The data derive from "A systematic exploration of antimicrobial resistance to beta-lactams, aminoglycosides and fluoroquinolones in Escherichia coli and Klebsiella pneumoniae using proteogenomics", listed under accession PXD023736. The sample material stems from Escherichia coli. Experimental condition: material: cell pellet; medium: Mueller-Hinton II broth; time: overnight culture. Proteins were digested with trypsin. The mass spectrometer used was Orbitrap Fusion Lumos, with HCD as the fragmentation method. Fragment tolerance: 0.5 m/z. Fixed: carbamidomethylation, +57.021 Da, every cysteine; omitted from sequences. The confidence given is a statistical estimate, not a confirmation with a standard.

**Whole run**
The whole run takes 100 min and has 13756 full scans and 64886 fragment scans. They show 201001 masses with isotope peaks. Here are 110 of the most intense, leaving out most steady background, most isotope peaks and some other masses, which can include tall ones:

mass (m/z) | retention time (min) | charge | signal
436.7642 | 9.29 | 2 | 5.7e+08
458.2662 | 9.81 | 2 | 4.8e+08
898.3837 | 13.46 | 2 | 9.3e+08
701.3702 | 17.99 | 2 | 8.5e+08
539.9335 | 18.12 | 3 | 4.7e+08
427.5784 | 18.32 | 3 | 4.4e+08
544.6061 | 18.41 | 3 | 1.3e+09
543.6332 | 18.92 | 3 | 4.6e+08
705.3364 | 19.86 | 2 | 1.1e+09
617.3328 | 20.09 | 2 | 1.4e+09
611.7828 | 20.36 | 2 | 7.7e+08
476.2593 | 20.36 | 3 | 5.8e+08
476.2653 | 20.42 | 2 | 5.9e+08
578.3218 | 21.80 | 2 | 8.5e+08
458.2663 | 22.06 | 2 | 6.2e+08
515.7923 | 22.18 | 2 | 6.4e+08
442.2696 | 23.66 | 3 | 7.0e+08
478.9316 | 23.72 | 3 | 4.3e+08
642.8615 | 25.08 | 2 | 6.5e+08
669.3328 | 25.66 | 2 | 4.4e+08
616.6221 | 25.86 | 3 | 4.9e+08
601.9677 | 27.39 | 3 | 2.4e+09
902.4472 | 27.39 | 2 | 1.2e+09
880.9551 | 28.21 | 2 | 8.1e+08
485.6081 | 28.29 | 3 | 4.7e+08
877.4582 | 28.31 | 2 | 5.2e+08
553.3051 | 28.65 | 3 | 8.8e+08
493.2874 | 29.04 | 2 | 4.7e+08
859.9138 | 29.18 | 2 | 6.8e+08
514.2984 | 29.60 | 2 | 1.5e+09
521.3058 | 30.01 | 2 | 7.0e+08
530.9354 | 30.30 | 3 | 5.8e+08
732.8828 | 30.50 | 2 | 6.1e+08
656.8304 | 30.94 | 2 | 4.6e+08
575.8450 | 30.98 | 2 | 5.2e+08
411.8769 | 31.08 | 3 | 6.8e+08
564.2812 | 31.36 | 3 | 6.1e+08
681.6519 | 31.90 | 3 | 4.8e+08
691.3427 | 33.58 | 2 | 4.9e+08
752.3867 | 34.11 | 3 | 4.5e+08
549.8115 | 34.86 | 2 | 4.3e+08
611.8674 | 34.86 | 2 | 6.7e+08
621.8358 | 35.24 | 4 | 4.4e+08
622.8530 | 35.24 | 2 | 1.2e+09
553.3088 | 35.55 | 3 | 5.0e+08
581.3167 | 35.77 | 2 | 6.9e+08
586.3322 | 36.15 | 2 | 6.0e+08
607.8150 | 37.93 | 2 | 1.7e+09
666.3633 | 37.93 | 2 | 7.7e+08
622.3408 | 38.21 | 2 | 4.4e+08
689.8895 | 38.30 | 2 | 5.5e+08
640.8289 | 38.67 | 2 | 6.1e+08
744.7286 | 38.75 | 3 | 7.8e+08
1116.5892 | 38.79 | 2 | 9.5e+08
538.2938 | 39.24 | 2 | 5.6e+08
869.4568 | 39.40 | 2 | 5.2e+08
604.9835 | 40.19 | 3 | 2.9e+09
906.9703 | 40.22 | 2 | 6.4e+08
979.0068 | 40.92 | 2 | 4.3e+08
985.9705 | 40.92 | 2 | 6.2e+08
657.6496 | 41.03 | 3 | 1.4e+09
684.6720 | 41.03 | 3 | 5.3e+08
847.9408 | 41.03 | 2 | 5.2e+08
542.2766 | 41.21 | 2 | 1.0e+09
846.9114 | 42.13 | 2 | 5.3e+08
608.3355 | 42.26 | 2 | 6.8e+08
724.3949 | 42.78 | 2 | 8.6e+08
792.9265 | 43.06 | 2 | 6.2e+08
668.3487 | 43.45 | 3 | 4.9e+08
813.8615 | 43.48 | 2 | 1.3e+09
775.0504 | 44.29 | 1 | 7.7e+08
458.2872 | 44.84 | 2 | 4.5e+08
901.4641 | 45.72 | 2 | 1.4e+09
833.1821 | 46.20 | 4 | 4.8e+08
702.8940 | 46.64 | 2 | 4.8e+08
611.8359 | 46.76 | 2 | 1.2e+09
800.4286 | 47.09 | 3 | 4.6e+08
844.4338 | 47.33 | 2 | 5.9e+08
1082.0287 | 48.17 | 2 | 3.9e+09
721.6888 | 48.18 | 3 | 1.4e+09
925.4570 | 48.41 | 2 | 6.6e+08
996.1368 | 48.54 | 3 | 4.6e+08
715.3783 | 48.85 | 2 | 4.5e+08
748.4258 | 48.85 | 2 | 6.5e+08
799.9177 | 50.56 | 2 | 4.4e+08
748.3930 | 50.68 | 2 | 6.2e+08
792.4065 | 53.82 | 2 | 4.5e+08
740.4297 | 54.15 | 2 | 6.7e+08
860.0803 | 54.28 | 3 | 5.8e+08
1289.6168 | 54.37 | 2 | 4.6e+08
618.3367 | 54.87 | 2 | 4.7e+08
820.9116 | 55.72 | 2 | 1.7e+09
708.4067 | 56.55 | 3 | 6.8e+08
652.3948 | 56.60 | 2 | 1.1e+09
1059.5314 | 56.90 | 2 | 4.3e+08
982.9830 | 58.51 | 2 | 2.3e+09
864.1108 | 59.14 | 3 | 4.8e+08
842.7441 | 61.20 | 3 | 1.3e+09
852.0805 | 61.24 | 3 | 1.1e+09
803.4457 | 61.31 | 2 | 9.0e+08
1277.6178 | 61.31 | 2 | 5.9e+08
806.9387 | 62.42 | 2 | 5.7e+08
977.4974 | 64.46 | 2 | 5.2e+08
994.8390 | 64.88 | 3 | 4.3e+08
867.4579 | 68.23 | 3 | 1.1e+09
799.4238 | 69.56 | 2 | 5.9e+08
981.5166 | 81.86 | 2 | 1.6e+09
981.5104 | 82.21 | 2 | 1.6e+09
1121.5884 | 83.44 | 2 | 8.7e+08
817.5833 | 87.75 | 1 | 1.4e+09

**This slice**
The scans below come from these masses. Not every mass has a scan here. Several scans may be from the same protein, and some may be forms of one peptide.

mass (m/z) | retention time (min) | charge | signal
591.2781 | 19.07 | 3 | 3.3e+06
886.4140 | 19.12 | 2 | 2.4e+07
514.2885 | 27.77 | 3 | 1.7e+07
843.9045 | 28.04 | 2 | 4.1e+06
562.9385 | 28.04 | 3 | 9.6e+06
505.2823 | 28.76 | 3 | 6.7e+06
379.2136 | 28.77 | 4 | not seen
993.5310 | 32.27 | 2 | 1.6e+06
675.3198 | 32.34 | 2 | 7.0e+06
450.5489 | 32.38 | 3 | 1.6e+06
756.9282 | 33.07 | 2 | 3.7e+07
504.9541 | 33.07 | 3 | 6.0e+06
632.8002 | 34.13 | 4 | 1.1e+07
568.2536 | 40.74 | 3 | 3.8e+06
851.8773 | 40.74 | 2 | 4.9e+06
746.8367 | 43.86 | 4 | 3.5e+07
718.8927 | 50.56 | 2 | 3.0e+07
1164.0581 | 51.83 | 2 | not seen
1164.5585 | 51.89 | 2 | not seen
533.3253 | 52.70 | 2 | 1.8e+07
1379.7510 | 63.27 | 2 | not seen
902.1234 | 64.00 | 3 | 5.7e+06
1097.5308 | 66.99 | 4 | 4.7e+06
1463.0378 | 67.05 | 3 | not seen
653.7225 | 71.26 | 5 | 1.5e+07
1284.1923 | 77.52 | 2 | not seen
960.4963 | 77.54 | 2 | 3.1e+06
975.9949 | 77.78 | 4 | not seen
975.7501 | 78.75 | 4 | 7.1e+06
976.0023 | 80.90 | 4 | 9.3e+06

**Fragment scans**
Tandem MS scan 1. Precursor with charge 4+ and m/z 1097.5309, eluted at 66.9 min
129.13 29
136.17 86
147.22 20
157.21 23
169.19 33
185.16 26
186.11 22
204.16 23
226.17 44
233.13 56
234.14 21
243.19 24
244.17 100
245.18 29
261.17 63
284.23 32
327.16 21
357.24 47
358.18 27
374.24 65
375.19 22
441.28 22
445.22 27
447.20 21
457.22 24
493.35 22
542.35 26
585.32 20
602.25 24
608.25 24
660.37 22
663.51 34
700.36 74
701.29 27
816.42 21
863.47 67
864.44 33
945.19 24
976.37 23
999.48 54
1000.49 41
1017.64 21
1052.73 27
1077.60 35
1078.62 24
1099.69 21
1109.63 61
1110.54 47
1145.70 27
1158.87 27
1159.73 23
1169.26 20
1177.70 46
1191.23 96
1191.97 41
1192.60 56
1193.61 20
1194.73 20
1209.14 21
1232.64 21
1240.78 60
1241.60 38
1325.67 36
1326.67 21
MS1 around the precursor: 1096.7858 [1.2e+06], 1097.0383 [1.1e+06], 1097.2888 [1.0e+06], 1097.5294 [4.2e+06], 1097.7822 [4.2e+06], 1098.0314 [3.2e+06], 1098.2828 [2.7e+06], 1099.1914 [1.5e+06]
Top candidate: ALSQFM(ox)LDLHTEQHGYSENYVPYLVNQDTLYGTGQLPK at M+1
Match confidence: 75%
Also possible: ALSQFM(ox)LDLHTEQHGYSENYVPYLVN(deam)QDTLYGTGQLPK (prob. 5%); none of these (prob. 20%)
Interpreted peaks, assuming the first:
* 129.13 = y1-H2O
* 136.17 = Imm-Y
* 147.22 = y1
* 157.21 = a2
* 185.16 = b2
* 226.17 = y2-H2O
* 243.19 = y4++
* 244.17 = y2
* 357.24 = y3
* 542.35 = y5
* 700.36 = y7
* 701.29 = y7 13C
* 863.47 = y8
* 864.44 = y8 13C
* 1052.73 = b18++
* 1077.60 = y10
* 1078.62 = y10 13C
* 1109.63 = b19++
* 1191.23 = b20++
* 1192.60 = y11
* 1193.61 = y11 13C
* 1240.78 = b21++

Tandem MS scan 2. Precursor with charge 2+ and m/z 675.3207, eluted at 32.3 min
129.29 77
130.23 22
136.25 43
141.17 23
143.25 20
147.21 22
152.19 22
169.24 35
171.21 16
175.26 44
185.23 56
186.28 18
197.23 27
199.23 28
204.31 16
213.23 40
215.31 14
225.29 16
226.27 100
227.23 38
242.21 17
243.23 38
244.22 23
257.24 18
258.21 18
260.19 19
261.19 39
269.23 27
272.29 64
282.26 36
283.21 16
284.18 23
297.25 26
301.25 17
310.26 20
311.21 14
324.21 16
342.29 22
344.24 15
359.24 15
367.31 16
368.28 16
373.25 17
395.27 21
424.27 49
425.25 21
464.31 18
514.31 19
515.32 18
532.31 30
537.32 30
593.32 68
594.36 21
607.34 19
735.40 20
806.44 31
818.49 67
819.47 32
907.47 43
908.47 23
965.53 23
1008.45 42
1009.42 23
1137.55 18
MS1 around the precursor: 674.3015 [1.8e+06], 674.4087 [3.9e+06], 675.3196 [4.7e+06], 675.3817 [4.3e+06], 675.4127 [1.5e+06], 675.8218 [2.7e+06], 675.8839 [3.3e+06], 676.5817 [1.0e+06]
Top candidate: DPETTAQW(kyn)IER
Match confidence: 85%
Also possible: none of these (prob. 15%)
Interpreted peaks:
* 175.26 = y1
* 185.23 = a2
* 213.23 = b2
* 324.21 = b3-H2O
* 342.29 = b3
* 368.28 = y5++
* 607.34 = y4
* 735.40 = y5
* 806.44 = y6
* 907.47 = y7
* 908.47 = y7 13C
* 1008.45 = y8
* 1009.42 = y8 13C
* 1137.55 = y9

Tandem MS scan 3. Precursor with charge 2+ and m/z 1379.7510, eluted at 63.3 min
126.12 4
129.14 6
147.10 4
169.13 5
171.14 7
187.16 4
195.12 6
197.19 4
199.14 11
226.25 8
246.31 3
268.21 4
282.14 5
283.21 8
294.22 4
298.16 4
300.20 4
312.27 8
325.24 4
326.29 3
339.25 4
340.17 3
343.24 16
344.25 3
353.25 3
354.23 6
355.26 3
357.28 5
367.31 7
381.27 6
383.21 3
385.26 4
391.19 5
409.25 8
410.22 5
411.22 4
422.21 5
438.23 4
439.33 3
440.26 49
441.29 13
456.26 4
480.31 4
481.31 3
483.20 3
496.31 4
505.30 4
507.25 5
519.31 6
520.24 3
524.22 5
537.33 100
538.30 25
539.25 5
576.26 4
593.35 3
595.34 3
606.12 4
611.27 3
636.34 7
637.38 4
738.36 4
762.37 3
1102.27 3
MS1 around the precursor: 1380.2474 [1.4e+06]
Top candidate: VVVSLGPQGALGVDSENCIQVVPPPVK
Match confidence: 90%
Interpreted peaks:
* 129.14 = y1-H2O
* 147.10 = y1
* 171.14 = a2
* 199.14 = b2
* 246.31 = y2
* 298.16 = b3
* 325.24 = y3-H2O
* 343.24 = y3
* 357.28 = a4
* 367.31 = b4-H2O
* 385.26 = b4
* 440.26 = y4
* 441.29 = y4 13C
* 480.31 = b5-H2O
* 519.31 = y5-H2O
* 537.33 = y5
* 538.30 = y5 13C
* 636.34 = y6
* 762.37 = b8-H2O

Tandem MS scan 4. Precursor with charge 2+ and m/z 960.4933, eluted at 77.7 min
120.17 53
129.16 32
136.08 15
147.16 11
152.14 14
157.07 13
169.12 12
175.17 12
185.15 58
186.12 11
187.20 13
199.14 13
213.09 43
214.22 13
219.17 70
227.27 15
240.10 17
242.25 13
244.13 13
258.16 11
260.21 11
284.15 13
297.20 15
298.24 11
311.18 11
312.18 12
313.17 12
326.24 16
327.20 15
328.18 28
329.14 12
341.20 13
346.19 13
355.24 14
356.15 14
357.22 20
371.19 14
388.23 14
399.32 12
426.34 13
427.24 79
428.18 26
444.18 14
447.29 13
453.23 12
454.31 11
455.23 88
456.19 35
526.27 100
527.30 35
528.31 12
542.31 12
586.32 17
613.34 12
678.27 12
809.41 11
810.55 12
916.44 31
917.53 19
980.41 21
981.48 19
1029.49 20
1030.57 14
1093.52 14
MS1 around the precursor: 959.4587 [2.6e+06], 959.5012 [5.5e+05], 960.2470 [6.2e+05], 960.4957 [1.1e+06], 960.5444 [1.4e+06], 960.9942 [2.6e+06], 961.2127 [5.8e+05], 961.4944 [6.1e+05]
Top candidate: (pyro)-QPFVASTLLGATTM(ox)DQLK
Match confidence: 99%
Interpreted peaks:
* 120.17 = Imm-F
* 129.16 = y1-H2O
* 147.16 = y1
* 242.25 = y2-H2O
* 260.21 = y2
* 328.18 = a3
* 371.19 = y3-NH3
* 388.23 = y3
* 427.24 = a4
* 455.23 = b4
* 456.19 = b4 13C
* 526.27 = b5
* 527.30 = b5 13C
* 613.34 = b6
* 809.41 = b8-H2O
* 810.55 = b8-NH3
* 980.41 = y9
* 1093.52 = y10

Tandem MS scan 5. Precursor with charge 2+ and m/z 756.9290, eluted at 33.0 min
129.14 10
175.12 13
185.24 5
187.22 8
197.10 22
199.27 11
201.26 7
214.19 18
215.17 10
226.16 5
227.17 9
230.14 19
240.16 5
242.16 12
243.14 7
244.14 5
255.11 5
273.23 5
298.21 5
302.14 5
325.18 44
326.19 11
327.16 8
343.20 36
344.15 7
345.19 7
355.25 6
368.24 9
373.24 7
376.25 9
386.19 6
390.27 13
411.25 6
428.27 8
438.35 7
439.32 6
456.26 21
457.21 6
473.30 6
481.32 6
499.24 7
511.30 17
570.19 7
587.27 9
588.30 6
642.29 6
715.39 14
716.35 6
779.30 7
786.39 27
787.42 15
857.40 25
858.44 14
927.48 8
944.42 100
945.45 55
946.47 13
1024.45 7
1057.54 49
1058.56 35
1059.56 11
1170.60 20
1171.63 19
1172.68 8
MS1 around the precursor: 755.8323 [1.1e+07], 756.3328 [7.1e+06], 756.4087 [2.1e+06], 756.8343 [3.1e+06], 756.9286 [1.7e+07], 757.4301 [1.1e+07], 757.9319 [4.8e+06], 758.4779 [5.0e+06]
Top candidate: LTQLISAAQNQGIR
Match confidence: 99%
Interpreted peaks:
* 175.12 = y1
* 187.22 = a2
* 197.10 = b2-H2O
* 325.18 = b3-H2O
* 343.20 = b3
* 345.19 = y3
* 428.27 = a4
* 438.35 = b4-H2O
* 456.26 = b4
* 457.21 = b4 13C
* 473.30 = y4
* 570.19 = y5-NH3
* 587.27 = y5
* 715.39 = y6
* 716.35 = y6 13C
* 786.39 = y7
* 787.42 = y7 13C
* 857.40 = y8
* 858.44 = y8 13C
* 927.48 = y9-NH3
* 944.42 = y9
* 945.45 = y9 13C
* 1057.54 = y10
* 1058.56 = y10 13C
* 1170.60 = y11

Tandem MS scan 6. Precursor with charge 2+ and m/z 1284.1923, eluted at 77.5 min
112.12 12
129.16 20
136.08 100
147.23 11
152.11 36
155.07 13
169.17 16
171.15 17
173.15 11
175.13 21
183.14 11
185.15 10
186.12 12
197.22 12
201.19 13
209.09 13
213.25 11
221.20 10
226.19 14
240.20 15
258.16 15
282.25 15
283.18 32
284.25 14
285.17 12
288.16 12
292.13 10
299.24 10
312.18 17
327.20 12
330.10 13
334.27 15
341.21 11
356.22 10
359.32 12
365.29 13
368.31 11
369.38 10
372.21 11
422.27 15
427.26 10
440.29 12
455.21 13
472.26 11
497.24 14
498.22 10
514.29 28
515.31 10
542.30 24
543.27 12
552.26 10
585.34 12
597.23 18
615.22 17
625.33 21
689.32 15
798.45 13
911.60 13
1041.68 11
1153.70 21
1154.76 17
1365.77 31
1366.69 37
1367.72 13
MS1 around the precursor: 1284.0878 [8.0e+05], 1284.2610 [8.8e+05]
Top candidate: GLYAHM(ox)LNGEVPDLELGGVLIALR at M+1
Match confidence: 70%
Also possible: GLYAHM(ox)LN(deam)GEVPDLELGGVLIALR (prob. 25%)
Interpreted peaks, assuming the first:
* 136.08 = Imm-Y
* 171.15 = b2
* 175.13 = y1
* 288.16 = y2
* 334.27 = b3
* 341.21 = y3-H2O
* 359.32 = y3
* 472.26 = y4
* 514.29 = a5
* 542.30 = b5
* 543.27 = b5 13C
* 585.34 = y5
* 689.32 = b6
* 798.45 = y8
* 911.60 = y9
* 1153.70 = y11
* 1154.76 = y11 13C
* 1365.77 = y13

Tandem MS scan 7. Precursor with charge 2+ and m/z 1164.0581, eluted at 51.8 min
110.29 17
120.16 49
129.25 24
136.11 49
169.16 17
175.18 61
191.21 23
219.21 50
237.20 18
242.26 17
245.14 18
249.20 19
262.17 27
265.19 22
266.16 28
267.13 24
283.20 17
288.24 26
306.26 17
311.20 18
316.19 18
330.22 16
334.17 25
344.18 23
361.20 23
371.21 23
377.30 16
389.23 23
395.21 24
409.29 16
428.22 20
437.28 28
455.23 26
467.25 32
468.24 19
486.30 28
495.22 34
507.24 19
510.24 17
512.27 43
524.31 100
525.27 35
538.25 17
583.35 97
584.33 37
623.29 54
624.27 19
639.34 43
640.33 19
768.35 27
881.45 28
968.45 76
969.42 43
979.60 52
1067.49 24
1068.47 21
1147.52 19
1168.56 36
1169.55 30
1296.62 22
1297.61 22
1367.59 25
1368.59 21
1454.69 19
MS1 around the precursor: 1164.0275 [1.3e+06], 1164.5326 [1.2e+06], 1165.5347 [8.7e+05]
Top candidate: LDEHQPVFM(ox)PVGAFCPPLEK
Match confidence: 90%
Interpreted peaks:
* 110.29 = Imm-H
* 120.16 = Imm-F
* 129.25 = y1-H2O
* 330.22 = a3
* 371.21 = y3-H2O
* 389.23 = y3
* 467.25 = a4
* 486.30 = y4
* 495.22 = b4
* 583.35 = y5
* 584.33 = y5 13C
* 623.29 = b5
* 624.27 = b5 13C

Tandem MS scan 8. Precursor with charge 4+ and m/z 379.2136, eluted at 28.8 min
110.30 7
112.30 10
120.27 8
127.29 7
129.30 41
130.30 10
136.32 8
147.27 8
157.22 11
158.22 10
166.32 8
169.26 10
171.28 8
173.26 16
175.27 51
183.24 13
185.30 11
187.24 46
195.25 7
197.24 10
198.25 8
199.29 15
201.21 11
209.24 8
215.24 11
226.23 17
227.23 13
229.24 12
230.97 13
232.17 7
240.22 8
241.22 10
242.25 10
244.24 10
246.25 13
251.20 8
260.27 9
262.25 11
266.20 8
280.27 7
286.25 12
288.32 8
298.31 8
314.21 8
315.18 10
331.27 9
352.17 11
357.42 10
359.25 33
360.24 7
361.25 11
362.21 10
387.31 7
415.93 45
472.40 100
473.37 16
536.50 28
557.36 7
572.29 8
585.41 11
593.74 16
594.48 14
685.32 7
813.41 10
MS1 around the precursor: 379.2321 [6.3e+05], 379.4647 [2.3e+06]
Top candidate: LDVDKLGALEERR
Match confidence: 99%
Interpreted peaks:
* 166.32 = y2++
* 175.27 = y1
* 201.21 = a2
* 229.24 = b2
* 314.21 = y2-NH3
* 331.27 = y2
* 387.31 = y6++
* 415.93 = y7++
* 472.40 = y8++
* 536.50 = y9++
* 572.29 = y4-NH3
* 593.74 = y10++
* 685.32 = y5-NH3

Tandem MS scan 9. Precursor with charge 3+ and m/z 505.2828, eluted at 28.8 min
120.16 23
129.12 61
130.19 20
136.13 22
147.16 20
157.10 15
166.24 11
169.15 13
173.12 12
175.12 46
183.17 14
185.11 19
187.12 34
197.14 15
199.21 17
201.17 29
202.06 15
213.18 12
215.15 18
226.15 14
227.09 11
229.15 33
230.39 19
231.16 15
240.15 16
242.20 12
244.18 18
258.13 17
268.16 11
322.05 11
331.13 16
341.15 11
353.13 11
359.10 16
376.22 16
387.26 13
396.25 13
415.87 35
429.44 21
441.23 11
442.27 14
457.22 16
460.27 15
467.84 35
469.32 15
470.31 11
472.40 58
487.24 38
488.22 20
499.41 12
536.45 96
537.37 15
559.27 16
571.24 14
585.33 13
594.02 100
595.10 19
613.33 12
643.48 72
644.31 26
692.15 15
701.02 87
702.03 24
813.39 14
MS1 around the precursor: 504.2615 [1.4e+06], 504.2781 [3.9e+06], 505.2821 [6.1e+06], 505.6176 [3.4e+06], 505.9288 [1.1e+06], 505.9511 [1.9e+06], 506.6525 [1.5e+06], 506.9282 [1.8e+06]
The same neutral mass as scan 8, in a different charge state and at about the same time. Recurring here: that scan's b2, y1, y2, y6++, y7++, y8++, y9++ and y10++.
Top candidate: LDVDKLGALEERR
Match confidence: 99%
Interpreted peaks:
* 175.12 = y1
* 201.17 = a2
* 229.15 = b2
* 331.13 = y2
* 387.26 = y6++
* 415.87 = y7++
* 442.27 = y3-H2O
* 460.27 = y3
* 467.84 = y12+++
* 472.40 = y8++
* 499.41 = prec-H2O+++
* 536.45 = y9++
* 571.24 = b5 or y4-H2O
* 594.02 = y10++
* 643.48 = y11++
* 701.02 = y12++

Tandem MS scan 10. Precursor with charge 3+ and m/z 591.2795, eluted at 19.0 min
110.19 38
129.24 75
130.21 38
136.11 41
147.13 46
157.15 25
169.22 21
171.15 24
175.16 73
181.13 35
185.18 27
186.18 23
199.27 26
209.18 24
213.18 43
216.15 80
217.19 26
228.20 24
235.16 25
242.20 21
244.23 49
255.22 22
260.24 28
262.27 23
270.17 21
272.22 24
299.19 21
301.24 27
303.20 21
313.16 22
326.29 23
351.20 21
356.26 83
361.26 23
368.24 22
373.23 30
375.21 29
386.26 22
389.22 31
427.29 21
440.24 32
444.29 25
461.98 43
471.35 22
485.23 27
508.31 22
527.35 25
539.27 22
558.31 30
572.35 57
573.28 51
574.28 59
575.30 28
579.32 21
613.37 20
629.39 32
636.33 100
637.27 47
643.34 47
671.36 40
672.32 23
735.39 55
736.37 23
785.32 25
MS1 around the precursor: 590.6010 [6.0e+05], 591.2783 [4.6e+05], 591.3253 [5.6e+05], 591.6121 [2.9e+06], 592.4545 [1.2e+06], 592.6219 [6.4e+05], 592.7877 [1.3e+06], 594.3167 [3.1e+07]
Top candidate: SQSTVGAGDSM(ox)VGAM(ox)TLK
Match confidence: 99%
Interpreted peaks:
* 147.13 = y1
* 216.15 = b2
* 242.20 = y2-H2O
* 260.24 = y2
* 303.20 = b3
* 361.26 = y3
* 368.24 = y7++
* 386.26 = b4-H2O
* 485.23 = y9++ or b5-H2O
* 508.31 = y4
* 579.32 = y5
* 613.37 = b7-H2O
* 636.33 = y6
* 637.27 = y6 13C
* 735.39 = y7
* 736.37 = y7 13C

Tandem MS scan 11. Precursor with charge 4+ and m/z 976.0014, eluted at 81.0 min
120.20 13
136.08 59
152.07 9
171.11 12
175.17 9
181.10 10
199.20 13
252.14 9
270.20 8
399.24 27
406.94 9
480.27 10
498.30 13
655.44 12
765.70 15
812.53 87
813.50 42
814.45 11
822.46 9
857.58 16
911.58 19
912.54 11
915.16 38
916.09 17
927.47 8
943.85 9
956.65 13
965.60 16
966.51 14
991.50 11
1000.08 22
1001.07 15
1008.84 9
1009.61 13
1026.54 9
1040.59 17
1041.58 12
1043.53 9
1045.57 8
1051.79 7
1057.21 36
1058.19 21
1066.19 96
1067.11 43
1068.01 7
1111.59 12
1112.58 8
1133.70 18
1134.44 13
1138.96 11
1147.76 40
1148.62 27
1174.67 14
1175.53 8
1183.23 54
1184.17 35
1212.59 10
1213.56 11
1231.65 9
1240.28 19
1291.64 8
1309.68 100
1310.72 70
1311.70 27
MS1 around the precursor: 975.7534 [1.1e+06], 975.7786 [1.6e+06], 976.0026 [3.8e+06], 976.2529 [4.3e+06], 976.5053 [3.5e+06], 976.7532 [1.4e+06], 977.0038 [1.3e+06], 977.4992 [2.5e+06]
Top candidate: FAGDLFHTRPLEEEADTSNYALIPTAEVPLTNLVR at M+1
Match confidence: 80%
Also possible: FAGDLFHTRPLEEEADTSN(deam)YALIPTAEVPLTNLVR (prob. 10%)
Interpreted peaks, assuming the first:
* 120.20 = Imm-F
* 136.08 = Imm-Y
* 175.17 = y1
* 406.94 = y7++
* 655.44 = y12++
* 812.53 = y7
* 813.50 = y7 13C
* 857.58 = b15++
* 911.58 = y8
* 912.54 = y8 13C
* 915.16 = b16++
* 956.65 = b17-H2O++
* 965.60 = b17++
* 1000.08 = b18-H2O++
* 1008.84 = b18++
* 1040.59 = y9
* 1041.58 = y9 13C
* 1045.57 = b9
* 1057.21 = b19-H2O++
* 1066.19 = b19++
* 1111.59 = y10
* 1112.58 = y10 13C
* 1147.76 = b20++
* 1183.23 = b21++
* 1212.59 = y11
* 1291.64 = y12-H2O
* 1309.68 = y12
* 1310.72 = y12 13C

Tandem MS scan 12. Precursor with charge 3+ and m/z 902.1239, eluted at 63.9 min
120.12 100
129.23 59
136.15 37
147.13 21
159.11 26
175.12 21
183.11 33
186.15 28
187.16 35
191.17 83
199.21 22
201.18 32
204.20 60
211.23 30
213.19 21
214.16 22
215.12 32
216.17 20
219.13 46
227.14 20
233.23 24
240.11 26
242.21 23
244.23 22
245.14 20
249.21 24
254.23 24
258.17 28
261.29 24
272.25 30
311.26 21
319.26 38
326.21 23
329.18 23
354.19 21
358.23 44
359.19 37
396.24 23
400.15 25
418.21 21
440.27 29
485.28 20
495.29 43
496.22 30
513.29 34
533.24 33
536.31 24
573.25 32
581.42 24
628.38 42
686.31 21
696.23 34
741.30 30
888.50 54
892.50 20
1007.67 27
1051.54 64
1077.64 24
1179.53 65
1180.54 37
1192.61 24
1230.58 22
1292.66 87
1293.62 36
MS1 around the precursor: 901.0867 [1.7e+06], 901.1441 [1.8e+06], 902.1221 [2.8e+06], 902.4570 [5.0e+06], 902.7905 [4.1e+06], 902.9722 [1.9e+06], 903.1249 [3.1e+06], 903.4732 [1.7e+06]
Top candidate: AFTGVGGTPLFIEKADGAYLYDVDGK
Match confidence: 90%
Interpreted peaks:
* 120.12 = Imm-F
* 136.15 = Imm-Y
* 147.13 = y1
* 186.15 = y2-H2O
* 187.16 = y2-NH3
* 191.17 = a2
* 204.20 = y2
* 219.13 = b2
* 319.26 = y3
* 418.21 = y4
* 533.24 = y5 or b6
* 581.42 = b12++
* 696.23 = y6
* 1007.67 = y18++
* 1077.64 = b21-H2O++ or y20-H2O++

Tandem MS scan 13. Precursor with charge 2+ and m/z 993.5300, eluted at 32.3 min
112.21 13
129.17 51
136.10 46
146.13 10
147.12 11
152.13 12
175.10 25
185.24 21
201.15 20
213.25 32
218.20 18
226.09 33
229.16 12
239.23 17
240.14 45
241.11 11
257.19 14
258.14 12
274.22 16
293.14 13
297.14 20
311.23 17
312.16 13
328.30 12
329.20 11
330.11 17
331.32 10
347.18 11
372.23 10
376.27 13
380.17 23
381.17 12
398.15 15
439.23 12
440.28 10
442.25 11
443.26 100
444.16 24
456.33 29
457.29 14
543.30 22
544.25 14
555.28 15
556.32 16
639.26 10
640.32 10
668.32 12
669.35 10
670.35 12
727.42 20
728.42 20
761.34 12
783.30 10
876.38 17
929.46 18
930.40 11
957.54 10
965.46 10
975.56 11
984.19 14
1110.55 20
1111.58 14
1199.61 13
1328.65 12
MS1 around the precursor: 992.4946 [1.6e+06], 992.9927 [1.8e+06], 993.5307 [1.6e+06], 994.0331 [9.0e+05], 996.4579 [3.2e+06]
Top candidate: VLYEKQDPAGSELLPQAK
Match confidence: 99%
Interpreted peaks:
* 129.17 = y1-H2O
* 136.10 = Imm-Y
* 147.12 = y1
* 185.24 = a2
* 201.15 = y2-NH3
* 213.25 = b2
* 218.20 = y2
* 376.27 = b3
* 443.26 = y4
* 444.16 = y4 13C
* 556.32 = y5
* 761.34 = b6
* 876.38 = b7
* 1110.55 = y11
* 1111.58 = y11 13C

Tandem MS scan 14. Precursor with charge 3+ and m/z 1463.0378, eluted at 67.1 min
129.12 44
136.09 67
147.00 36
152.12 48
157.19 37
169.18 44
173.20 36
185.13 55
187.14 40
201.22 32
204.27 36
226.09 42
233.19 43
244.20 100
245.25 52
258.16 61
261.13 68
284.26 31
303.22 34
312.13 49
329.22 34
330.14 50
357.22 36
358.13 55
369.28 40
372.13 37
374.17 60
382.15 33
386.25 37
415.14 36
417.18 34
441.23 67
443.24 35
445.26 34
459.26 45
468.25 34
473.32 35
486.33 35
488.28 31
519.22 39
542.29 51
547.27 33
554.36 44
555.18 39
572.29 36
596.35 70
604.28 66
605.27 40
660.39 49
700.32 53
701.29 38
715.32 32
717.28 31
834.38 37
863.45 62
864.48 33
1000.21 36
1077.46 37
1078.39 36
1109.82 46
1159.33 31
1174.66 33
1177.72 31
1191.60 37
Top candidate: ALSQFM(ox)LDLHTEQHGYSEN(deam)YVPYLVNQDTLYGTGQLPK
Match confidence: 40%
Also possible: ALSQFM(ox)LDLHTEQHGYSENYVPYLVNQDTLYGTGQLPK at M+1 (prob. 35%); ALSQFM(ox)LDLHTEQHGYSENYVPYLVN(deam)QDTLYGTGQLPK (prob. 5%); none of these (prob. 20%)
Interpreted peaks, assuming the first:
* 129.12 = y1-H2O
* 136.09 = Imm-Y
* 147.00 = y1
* 157.19 = a2
* 185.13 = b2
* 244.20 = y2
* 357.22 = y3
* 542.29 = y5
* 547.27 = b5
* 700.32 = y7
* 834.38 = b14++
* 863.45 = y8
* 864.48 = y8 13C
* 1077.46 = y10
* 1191.60 = b20++

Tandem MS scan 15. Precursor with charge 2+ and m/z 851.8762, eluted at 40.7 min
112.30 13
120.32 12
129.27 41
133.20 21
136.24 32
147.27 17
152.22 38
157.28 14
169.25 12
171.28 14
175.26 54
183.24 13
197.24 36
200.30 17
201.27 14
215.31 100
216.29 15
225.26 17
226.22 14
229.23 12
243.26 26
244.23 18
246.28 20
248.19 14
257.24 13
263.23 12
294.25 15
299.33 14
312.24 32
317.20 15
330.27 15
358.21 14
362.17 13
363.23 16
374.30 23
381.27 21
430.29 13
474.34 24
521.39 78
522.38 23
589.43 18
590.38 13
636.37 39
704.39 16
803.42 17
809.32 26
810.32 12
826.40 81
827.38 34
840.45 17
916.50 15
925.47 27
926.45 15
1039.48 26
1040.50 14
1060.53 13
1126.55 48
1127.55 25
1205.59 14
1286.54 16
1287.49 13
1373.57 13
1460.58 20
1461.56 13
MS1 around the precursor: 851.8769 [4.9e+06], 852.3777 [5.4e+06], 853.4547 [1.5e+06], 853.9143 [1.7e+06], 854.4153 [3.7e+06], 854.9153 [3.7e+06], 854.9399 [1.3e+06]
Top candidate: EISSCSNVW(kyn)DFQAR
Match confidence: 90%
Interpreted peaks:
* 120.32 = Imm-F
* 175.26 = y1
* 215.31 = a2
* 225.26 = b2-H2O
* 229.23 = y2-NH3
* 243.26 = b2
* 246.28 = y2
* 312.24 = b3-H2O
* 330.27 = b3
* 374.30 = y3
* 521.39 = y4
* 522.38 = y4 13C
* 636.37 = y5
* 809.32 = y6-NH3
* 810.32 = y6-NH3 13C
* 826.40 = y6
* 827.38 = y6 13C
* 925.47 = y7
* 926.45 = y7 13C
* 1039.48 = y8
* 1040.50 = y8 13C
* 1126.55 = y9
* 1127.55 = y9 13C
* 1286.54 = y10
* 1287.49 = y10 13C
* 1373.57 = y11
* 1460.58 = y12
* 1461.56 = y12 13C

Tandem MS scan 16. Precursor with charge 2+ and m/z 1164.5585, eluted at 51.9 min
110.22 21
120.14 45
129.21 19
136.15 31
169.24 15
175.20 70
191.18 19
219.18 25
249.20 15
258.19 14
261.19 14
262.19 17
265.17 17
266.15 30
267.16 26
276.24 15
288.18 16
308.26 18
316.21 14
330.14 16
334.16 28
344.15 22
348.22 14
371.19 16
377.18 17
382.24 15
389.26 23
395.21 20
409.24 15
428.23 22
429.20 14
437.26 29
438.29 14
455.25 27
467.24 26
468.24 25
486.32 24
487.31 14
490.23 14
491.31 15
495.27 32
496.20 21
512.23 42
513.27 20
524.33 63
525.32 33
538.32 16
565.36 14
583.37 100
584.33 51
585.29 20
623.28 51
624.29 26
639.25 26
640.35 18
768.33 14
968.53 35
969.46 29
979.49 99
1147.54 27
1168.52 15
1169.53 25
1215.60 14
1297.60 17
Top candidate: LDEHQPVFM(ox)PVGAFCPPLEK at M+1
Match confidence: 40%
Also possible: none of these (prob. 60%)
Interpreted peaks:
* 110.22 = Imm-H
* 120.14 = Imm-F
* 129.21 = y1-H2O
* 258.19 = y2-H2O
* 276.24 = y2
* 330.14 = a3
* 371.19 = y3-H2O
* 389.26 = y3
* 467.24 = a4
* 486.32 = y4
* 495.27 = b4
* 565.36 = y5-H2O
* 583.37 = y5
* 584.33 = y5 13C
* 623.28 = b5
* 624.29 = b5 13C

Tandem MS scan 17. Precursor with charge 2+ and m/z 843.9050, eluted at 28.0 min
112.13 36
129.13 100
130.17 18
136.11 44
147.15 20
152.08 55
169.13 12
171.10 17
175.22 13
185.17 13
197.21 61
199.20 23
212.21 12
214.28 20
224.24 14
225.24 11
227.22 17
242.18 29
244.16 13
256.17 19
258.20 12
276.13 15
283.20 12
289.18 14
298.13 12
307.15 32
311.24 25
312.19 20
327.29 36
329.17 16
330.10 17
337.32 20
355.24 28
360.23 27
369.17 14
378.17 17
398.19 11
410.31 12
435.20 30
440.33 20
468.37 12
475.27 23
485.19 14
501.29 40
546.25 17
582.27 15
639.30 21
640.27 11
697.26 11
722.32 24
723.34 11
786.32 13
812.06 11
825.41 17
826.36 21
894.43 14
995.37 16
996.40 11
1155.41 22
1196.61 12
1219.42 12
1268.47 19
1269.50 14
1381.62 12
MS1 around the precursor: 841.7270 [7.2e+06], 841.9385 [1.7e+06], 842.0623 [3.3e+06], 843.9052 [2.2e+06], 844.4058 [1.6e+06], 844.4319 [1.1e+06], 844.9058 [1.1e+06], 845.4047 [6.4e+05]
Top candidate: KIILCTGDM(ox)GFGACK
Match confidence: 99%
Interpreted peaks:
* 129.13 = y1-H2O
* 147.15 = y1
* 214.28 = a2
* 224.24 = b2-H2O
* 242.18 = b2
* 289.18 = y2-H2O
* 307.15 = y2
* 327.29 = a3
* 337.32 = b3-H2O
* 355.24 = b3
* 360.23 = y3-H2O
* 378.17 = y3
* 435.20 = y4
* 440.33 = a4
* 468.37 = b4
* 582.27 = y5
* 639.30 = y6
* 640.27 = y6 13C
* 786.32 = y7
* 1219.42 = y11

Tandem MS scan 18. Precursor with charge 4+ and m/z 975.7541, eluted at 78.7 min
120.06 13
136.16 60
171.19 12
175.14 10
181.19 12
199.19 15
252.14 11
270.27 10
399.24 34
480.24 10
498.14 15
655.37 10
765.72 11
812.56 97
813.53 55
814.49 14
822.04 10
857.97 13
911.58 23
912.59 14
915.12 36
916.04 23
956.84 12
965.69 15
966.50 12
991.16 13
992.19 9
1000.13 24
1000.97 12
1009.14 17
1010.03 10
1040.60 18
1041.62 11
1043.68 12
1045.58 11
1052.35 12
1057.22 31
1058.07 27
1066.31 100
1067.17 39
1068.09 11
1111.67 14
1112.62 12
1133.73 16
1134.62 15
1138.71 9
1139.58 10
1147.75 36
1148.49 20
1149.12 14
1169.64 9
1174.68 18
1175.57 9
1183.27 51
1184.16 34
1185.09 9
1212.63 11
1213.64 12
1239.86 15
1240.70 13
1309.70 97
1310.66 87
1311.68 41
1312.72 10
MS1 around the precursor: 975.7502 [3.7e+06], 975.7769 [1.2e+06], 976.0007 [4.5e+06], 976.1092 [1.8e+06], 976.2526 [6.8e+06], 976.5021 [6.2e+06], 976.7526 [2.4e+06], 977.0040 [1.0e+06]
Top candidate: FAGDLFHTRPLEEEADTSNYALIPTAEVPLTNLVR
Match confidence: 99%
Interpreted peaks:
* 120.06 = Imm-F
* 136.16 = Imm-Y
* 175.14 = y1
* 655.37 = y12++
* 812.56 = y7
* 813.53 = y7 13C
* 822.04 = b14++
* 911.58 = y8
* 912.59 = y8 13C
* 915.12 = b16++
* 965.69 = b17++
* 1000.13 = b18-H2O++
* 1009.14 = b18++
* 1040.60 = y9
* 1041.62 = y9 13C
* 1045.58 = b9
* 1057.22 = b19-H2O++
* 1066.31 = b19++
* 1111.67 = y10
* 1112.62 = y10 13C
* 1138.71 = b20-H2O++
* 1147.75 = b20++
* 1183.27 = b21++
* 1212.63 = y11
* 1239.86 = b22++
* 1309.70 = y12
* 1310.66 = y12 13C

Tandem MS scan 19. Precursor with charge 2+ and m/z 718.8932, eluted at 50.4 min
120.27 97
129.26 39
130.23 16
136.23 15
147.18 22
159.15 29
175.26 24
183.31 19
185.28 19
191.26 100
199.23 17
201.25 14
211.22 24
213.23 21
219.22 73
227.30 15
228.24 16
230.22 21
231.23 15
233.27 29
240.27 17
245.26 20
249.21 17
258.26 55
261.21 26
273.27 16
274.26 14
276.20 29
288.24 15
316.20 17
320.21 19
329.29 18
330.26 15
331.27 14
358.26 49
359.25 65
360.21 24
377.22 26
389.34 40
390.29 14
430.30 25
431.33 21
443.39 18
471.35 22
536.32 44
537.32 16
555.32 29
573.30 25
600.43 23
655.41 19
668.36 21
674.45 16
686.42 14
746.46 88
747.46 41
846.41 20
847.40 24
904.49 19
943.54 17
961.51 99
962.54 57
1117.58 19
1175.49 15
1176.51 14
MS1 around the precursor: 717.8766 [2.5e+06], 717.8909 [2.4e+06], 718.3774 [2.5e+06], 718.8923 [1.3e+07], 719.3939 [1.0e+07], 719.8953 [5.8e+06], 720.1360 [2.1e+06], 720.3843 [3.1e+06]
Top candidate: AFTGVGGTPLFIEK
Match confidence: 99%
Interpreted peaks:
* 120.27 = Imm-F
* 147.18 = y1
* 191.26 = a2
* 219.22 = b2
* 276.20 = y2
* 320.21 = b3
* 359.25 = b4-H2O
* 377.22 = b4
* 389.34 = y3
* 390.29 = y3 13C
* 536.32 = y4
* 537.32 = y4 13C
* 746.46 = y6
* 747.46 = y6 13C
* 847.40 = y7
* 904.49 = y8
* 943.54 = y9-H2O
* 961.51 = y9
* 962.54 = y9 13C
* 1117.58 = y11

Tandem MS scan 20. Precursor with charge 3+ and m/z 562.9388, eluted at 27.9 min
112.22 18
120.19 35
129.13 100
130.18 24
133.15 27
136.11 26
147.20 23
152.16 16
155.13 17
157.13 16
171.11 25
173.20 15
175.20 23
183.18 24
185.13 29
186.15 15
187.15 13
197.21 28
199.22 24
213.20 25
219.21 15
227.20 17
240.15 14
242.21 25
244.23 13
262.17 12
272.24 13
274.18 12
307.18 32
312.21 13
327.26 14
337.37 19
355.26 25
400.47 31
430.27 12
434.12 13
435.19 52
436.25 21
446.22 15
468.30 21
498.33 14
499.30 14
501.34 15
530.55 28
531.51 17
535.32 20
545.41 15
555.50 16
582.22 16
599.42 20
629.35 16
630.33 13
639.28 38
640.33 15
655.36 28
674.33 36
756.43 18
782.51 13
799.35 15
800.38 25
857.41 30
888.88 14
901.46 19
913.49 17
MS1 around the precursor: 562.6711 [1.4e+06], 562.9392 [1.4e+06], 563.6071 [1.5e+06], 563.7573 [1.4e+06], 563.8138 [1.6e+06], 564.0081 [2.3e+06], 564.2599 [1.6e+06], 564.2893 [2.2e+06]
The same neutral mass as scan 17, at another charge and at about the same time. Recurring here: that scan's b2, b3, b4, y1, y2, y4, y5 and y6.
Top candidate: KIILCTGDM(ox)GFGACK
Match confidence: 99%
Interpreted peaks:
* 120.19 = Imm-F
* 129.13 = y1-H2O
* 147.20 = y1
* 242.21 = b2
* 307.18 = y2
* 327.26 = a3
* 355.26 = b3
* 435.19 = y4
* 436.25 = y4 13C
* 468.30 = b4
* 582.22 = y5
* 639.28 = y6
* 640.33 = y6 13C
* 655.36 = b12++
* 901.46 = b8

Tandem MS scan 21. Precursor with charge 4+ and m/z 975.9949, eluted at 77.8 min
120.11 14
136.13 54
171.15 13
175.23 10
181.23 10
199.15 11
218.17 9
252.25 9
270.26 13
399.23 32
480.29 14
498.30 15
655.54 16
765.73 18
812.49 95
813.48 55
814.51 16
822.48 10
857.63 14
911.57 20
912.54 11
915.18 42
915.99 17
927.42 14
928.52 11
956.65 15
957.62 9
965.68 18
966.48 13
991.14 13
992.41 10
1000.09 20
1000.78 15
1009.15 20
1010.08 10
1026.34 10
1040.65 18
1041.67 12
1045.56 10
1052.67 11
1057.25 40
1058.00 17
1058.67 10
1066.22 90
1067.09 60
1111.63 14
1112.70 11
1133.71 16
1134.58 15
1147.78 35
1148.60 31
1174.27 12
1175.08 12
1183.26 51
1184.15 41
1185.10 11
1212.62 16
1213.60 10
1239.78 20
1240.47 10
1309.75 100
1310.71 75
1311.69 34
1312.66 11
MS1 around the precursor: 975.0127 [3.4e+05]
Top candidate: FAGDLFHTRPLEEEADTSN(deam)YALIPTAEVPLTNLVR
Match confidence: 50%
Also possible: FAGDLFHTRPLEEEADTSNYALIPTAEVPLTNLVR at M+1 (prob. 30%); none of these (prob. 20%)
Interpreted peaks, assuming the first:
* 120.11 = Imm-F
* 136.13 = Imm-Y
* 175.23 = y1
* 655.54 = y12++
* 812.49 = y7
* 813.48 = y7 13C
* 857.63 = b15++
* 911.57 = y8
* 912.54 = y8 13C
* 915.18 = b16++
* 956.65 = b17-H2O++
* 965.68 = b17++
* 1000.09 = b18-H2O++
* 1009.15 = b18++
* 1040.65 = y9
* 1041.67 = y9 13C
* 1045.56 = b9
* 1066.22 = b19++
* 1111.63 = y10
* 1112.70 = y10 13C
* 1147.78 = b20++
* 1183.26 = b21++
* 1212.62 = y11
* 1213.60 = y11 13C
* 1240.47 = b22++
* 1309.75 = y12
* 1310.71 = y12 13C

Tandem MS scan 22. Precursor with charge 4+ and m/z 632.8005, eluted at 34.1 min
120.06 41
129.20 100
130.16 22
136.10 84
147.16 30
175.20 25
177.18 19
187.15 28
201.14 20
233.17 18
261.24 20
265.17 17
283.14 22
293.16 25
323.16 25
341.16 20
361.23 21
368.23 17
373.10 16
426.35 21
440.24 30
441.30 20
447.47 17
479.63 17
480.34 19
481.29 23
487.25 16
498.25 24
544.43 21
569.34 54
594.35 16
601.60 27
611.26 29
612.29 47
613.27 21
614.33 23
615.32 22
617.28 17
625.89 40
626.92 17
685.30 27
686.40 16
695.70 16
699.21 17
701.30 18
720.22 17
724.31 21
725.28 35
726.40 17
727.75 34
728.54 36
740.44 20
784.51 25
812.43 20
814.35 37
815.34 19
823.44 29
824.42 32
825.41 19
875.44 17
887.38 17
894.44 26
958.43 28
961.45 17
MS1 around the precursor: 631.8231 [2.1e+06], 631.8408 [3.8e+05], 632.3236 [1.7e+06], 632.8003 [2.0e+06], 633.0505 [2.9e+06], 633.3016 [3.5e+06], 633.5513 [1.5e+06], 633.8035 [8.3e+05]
Top candidate: IKGEGEAEM(ox)LGFYEAM(ox)QNHTIK
Match confidence: 99%
Interpreted peaks:
* 120.06 = Imm-F
* 136.10 = Imm-Y
* 147.16 = y1
* 361.23 = y3
* 481.29 = b9++ or y4-NH3
* 498.25 = y4
* 544.43 = y9++
* 612.29 = y5
* 613.27 = y5 13C
* 614.33 = b6
* 625.89 = y10++
* 685.30 = b7
* 699.21 = y11++
* 727.75 = y12++
* 740.44 = y6
* 784.51 = y13++
* 812.43 = b15-H2O++
* 814.35 = b8
* 815.34 = b8 13C
* 887.38 = y7
* 958.43 = y8
* 961.45 = b9

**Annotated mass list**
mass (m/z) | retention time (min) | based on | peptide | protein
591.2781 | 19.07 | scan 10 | SQSTVGAGDSM(ox)VGAM(ox)TLK | pfkB
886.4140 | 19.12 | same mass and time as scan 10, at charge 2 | SQSTVGAGDSM(ox)VGAM(ox)TLK | pfkB
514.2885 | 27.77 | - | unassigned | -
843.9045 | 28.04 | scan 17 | KIILCTGDM(ox)GFGACK | serS
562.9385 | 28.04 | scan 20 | KIILCTGDM(ox)GFGACK | serS
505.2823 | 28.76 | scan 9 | LDVDKLGALEERR | serS
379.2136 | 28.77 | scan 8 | LDVDKLGALEERR | serS
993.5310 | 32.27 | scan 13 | VLYEKQDPAGSELLPQAK | a variant or close relative of ybiB
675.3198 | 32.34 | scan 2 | DPETTAQW(kyn)IER | ybiB
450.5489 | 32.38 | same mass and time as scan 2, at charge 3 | DPETTAQW(kyn)IER | ybiB
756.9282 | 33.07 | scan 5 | LTQLISAAQNQGIR | a variant or close relative of pfkB
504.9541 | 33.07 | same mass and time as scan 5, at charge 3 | LTQLISAAQNQGIR | a variant or close relative of pfkB
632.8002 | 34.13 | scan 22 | IKGEGEAEM(ox)LGFYEAM(ox)QNHTIK | ybiB
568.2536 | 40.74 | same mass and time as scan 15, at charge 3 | EISSCSNVW(kyn)DFQAR | serS
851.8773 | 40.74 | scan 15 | EISSCSNVW(kyn)DFQAR | serS
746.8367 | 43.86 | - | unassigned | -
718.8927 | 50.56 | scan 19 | AFTGVGGTPLFIEK | hemL
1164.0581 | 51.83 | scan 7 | LDEHQPVFM(ox)PVGAFCPPLEK | ybiB
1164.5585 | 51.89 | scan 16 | LDEHQPVFM(ox)PVGAFCPPLEK at M+1 (only a guess) | ybiB, if the peptide is right
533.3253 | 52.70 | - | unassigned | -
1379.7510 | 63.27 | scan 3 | VVVSLGPQGALGVDSENCIQVVPPPVK | pfkB
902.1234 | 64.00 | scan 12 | AFTGVGGTPLFIEKADGAYLYDVDGK | hemL
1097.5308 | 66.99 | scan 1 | ALSQFM(ox)LDLHTEQHGYSENYVPYLVNQDTLYGTGQLPK at M+1 (uncertain) | serS, if the peptide is right
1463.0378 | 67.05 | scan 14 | ALSQFM(ox)LDLHTEQHGYSEN(deam)YVPYLVNQDTLYGTGQLPK (only a guess) | serS, if the peptide is right
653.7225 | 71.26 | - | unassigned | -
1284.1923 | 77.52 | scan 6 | GLYAHM(ox)LNGEVPDLELGGVLIALR at M+1 (uncertain) | ybiB
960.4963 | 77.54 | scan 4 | (pyro)-QPFVASTLLGATTM(ox)DQLK | tas
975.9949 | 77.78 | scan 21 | FAGDLFHTRPLEEEADTSN(deam)YALIPTAEVPLTNLVR (only a guess) | serS, if the peptide is right
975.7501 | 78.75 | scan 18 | FAGDLFHTRPLEEEADTSNYALIPTAEVPLTNLVR | serS
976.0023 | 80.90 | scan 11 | FAGDLFHTRPLEEEADTSNYALIPTAEVPLTNLVR at M+1 (modification uncertain) | serS

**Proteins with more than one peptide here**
- Scans 2, 6, 7, 13 and 22: 5 peptides of Uncharacterized protein YbiB (ybiB, P30177) or of its close relatives. Scan 16 may belong here too.
- Scans 3, 5 and 10: 3 peptides of ATP-dependent 6-phosphofructokinase isozyme 2 (pfkB, P06999) or of its close relatives.
- Scans 8, 9, 11, 15, 17, 18 and 20: 4 peptides of Serine--tRNA ligase (serS, P0A8L3). These scans cover residues 25-37, 213-247, 325-339 and 355-368 of its 430 residues. Scans 1, 14 and 21 may belong here too.
- Scans 12 and 19: 2 peptides of Glutamate-1-semialdehyde 2,1-aminomutase (hemL, Q8X4V5). These scans cover residues 25-50 of its 426 residues.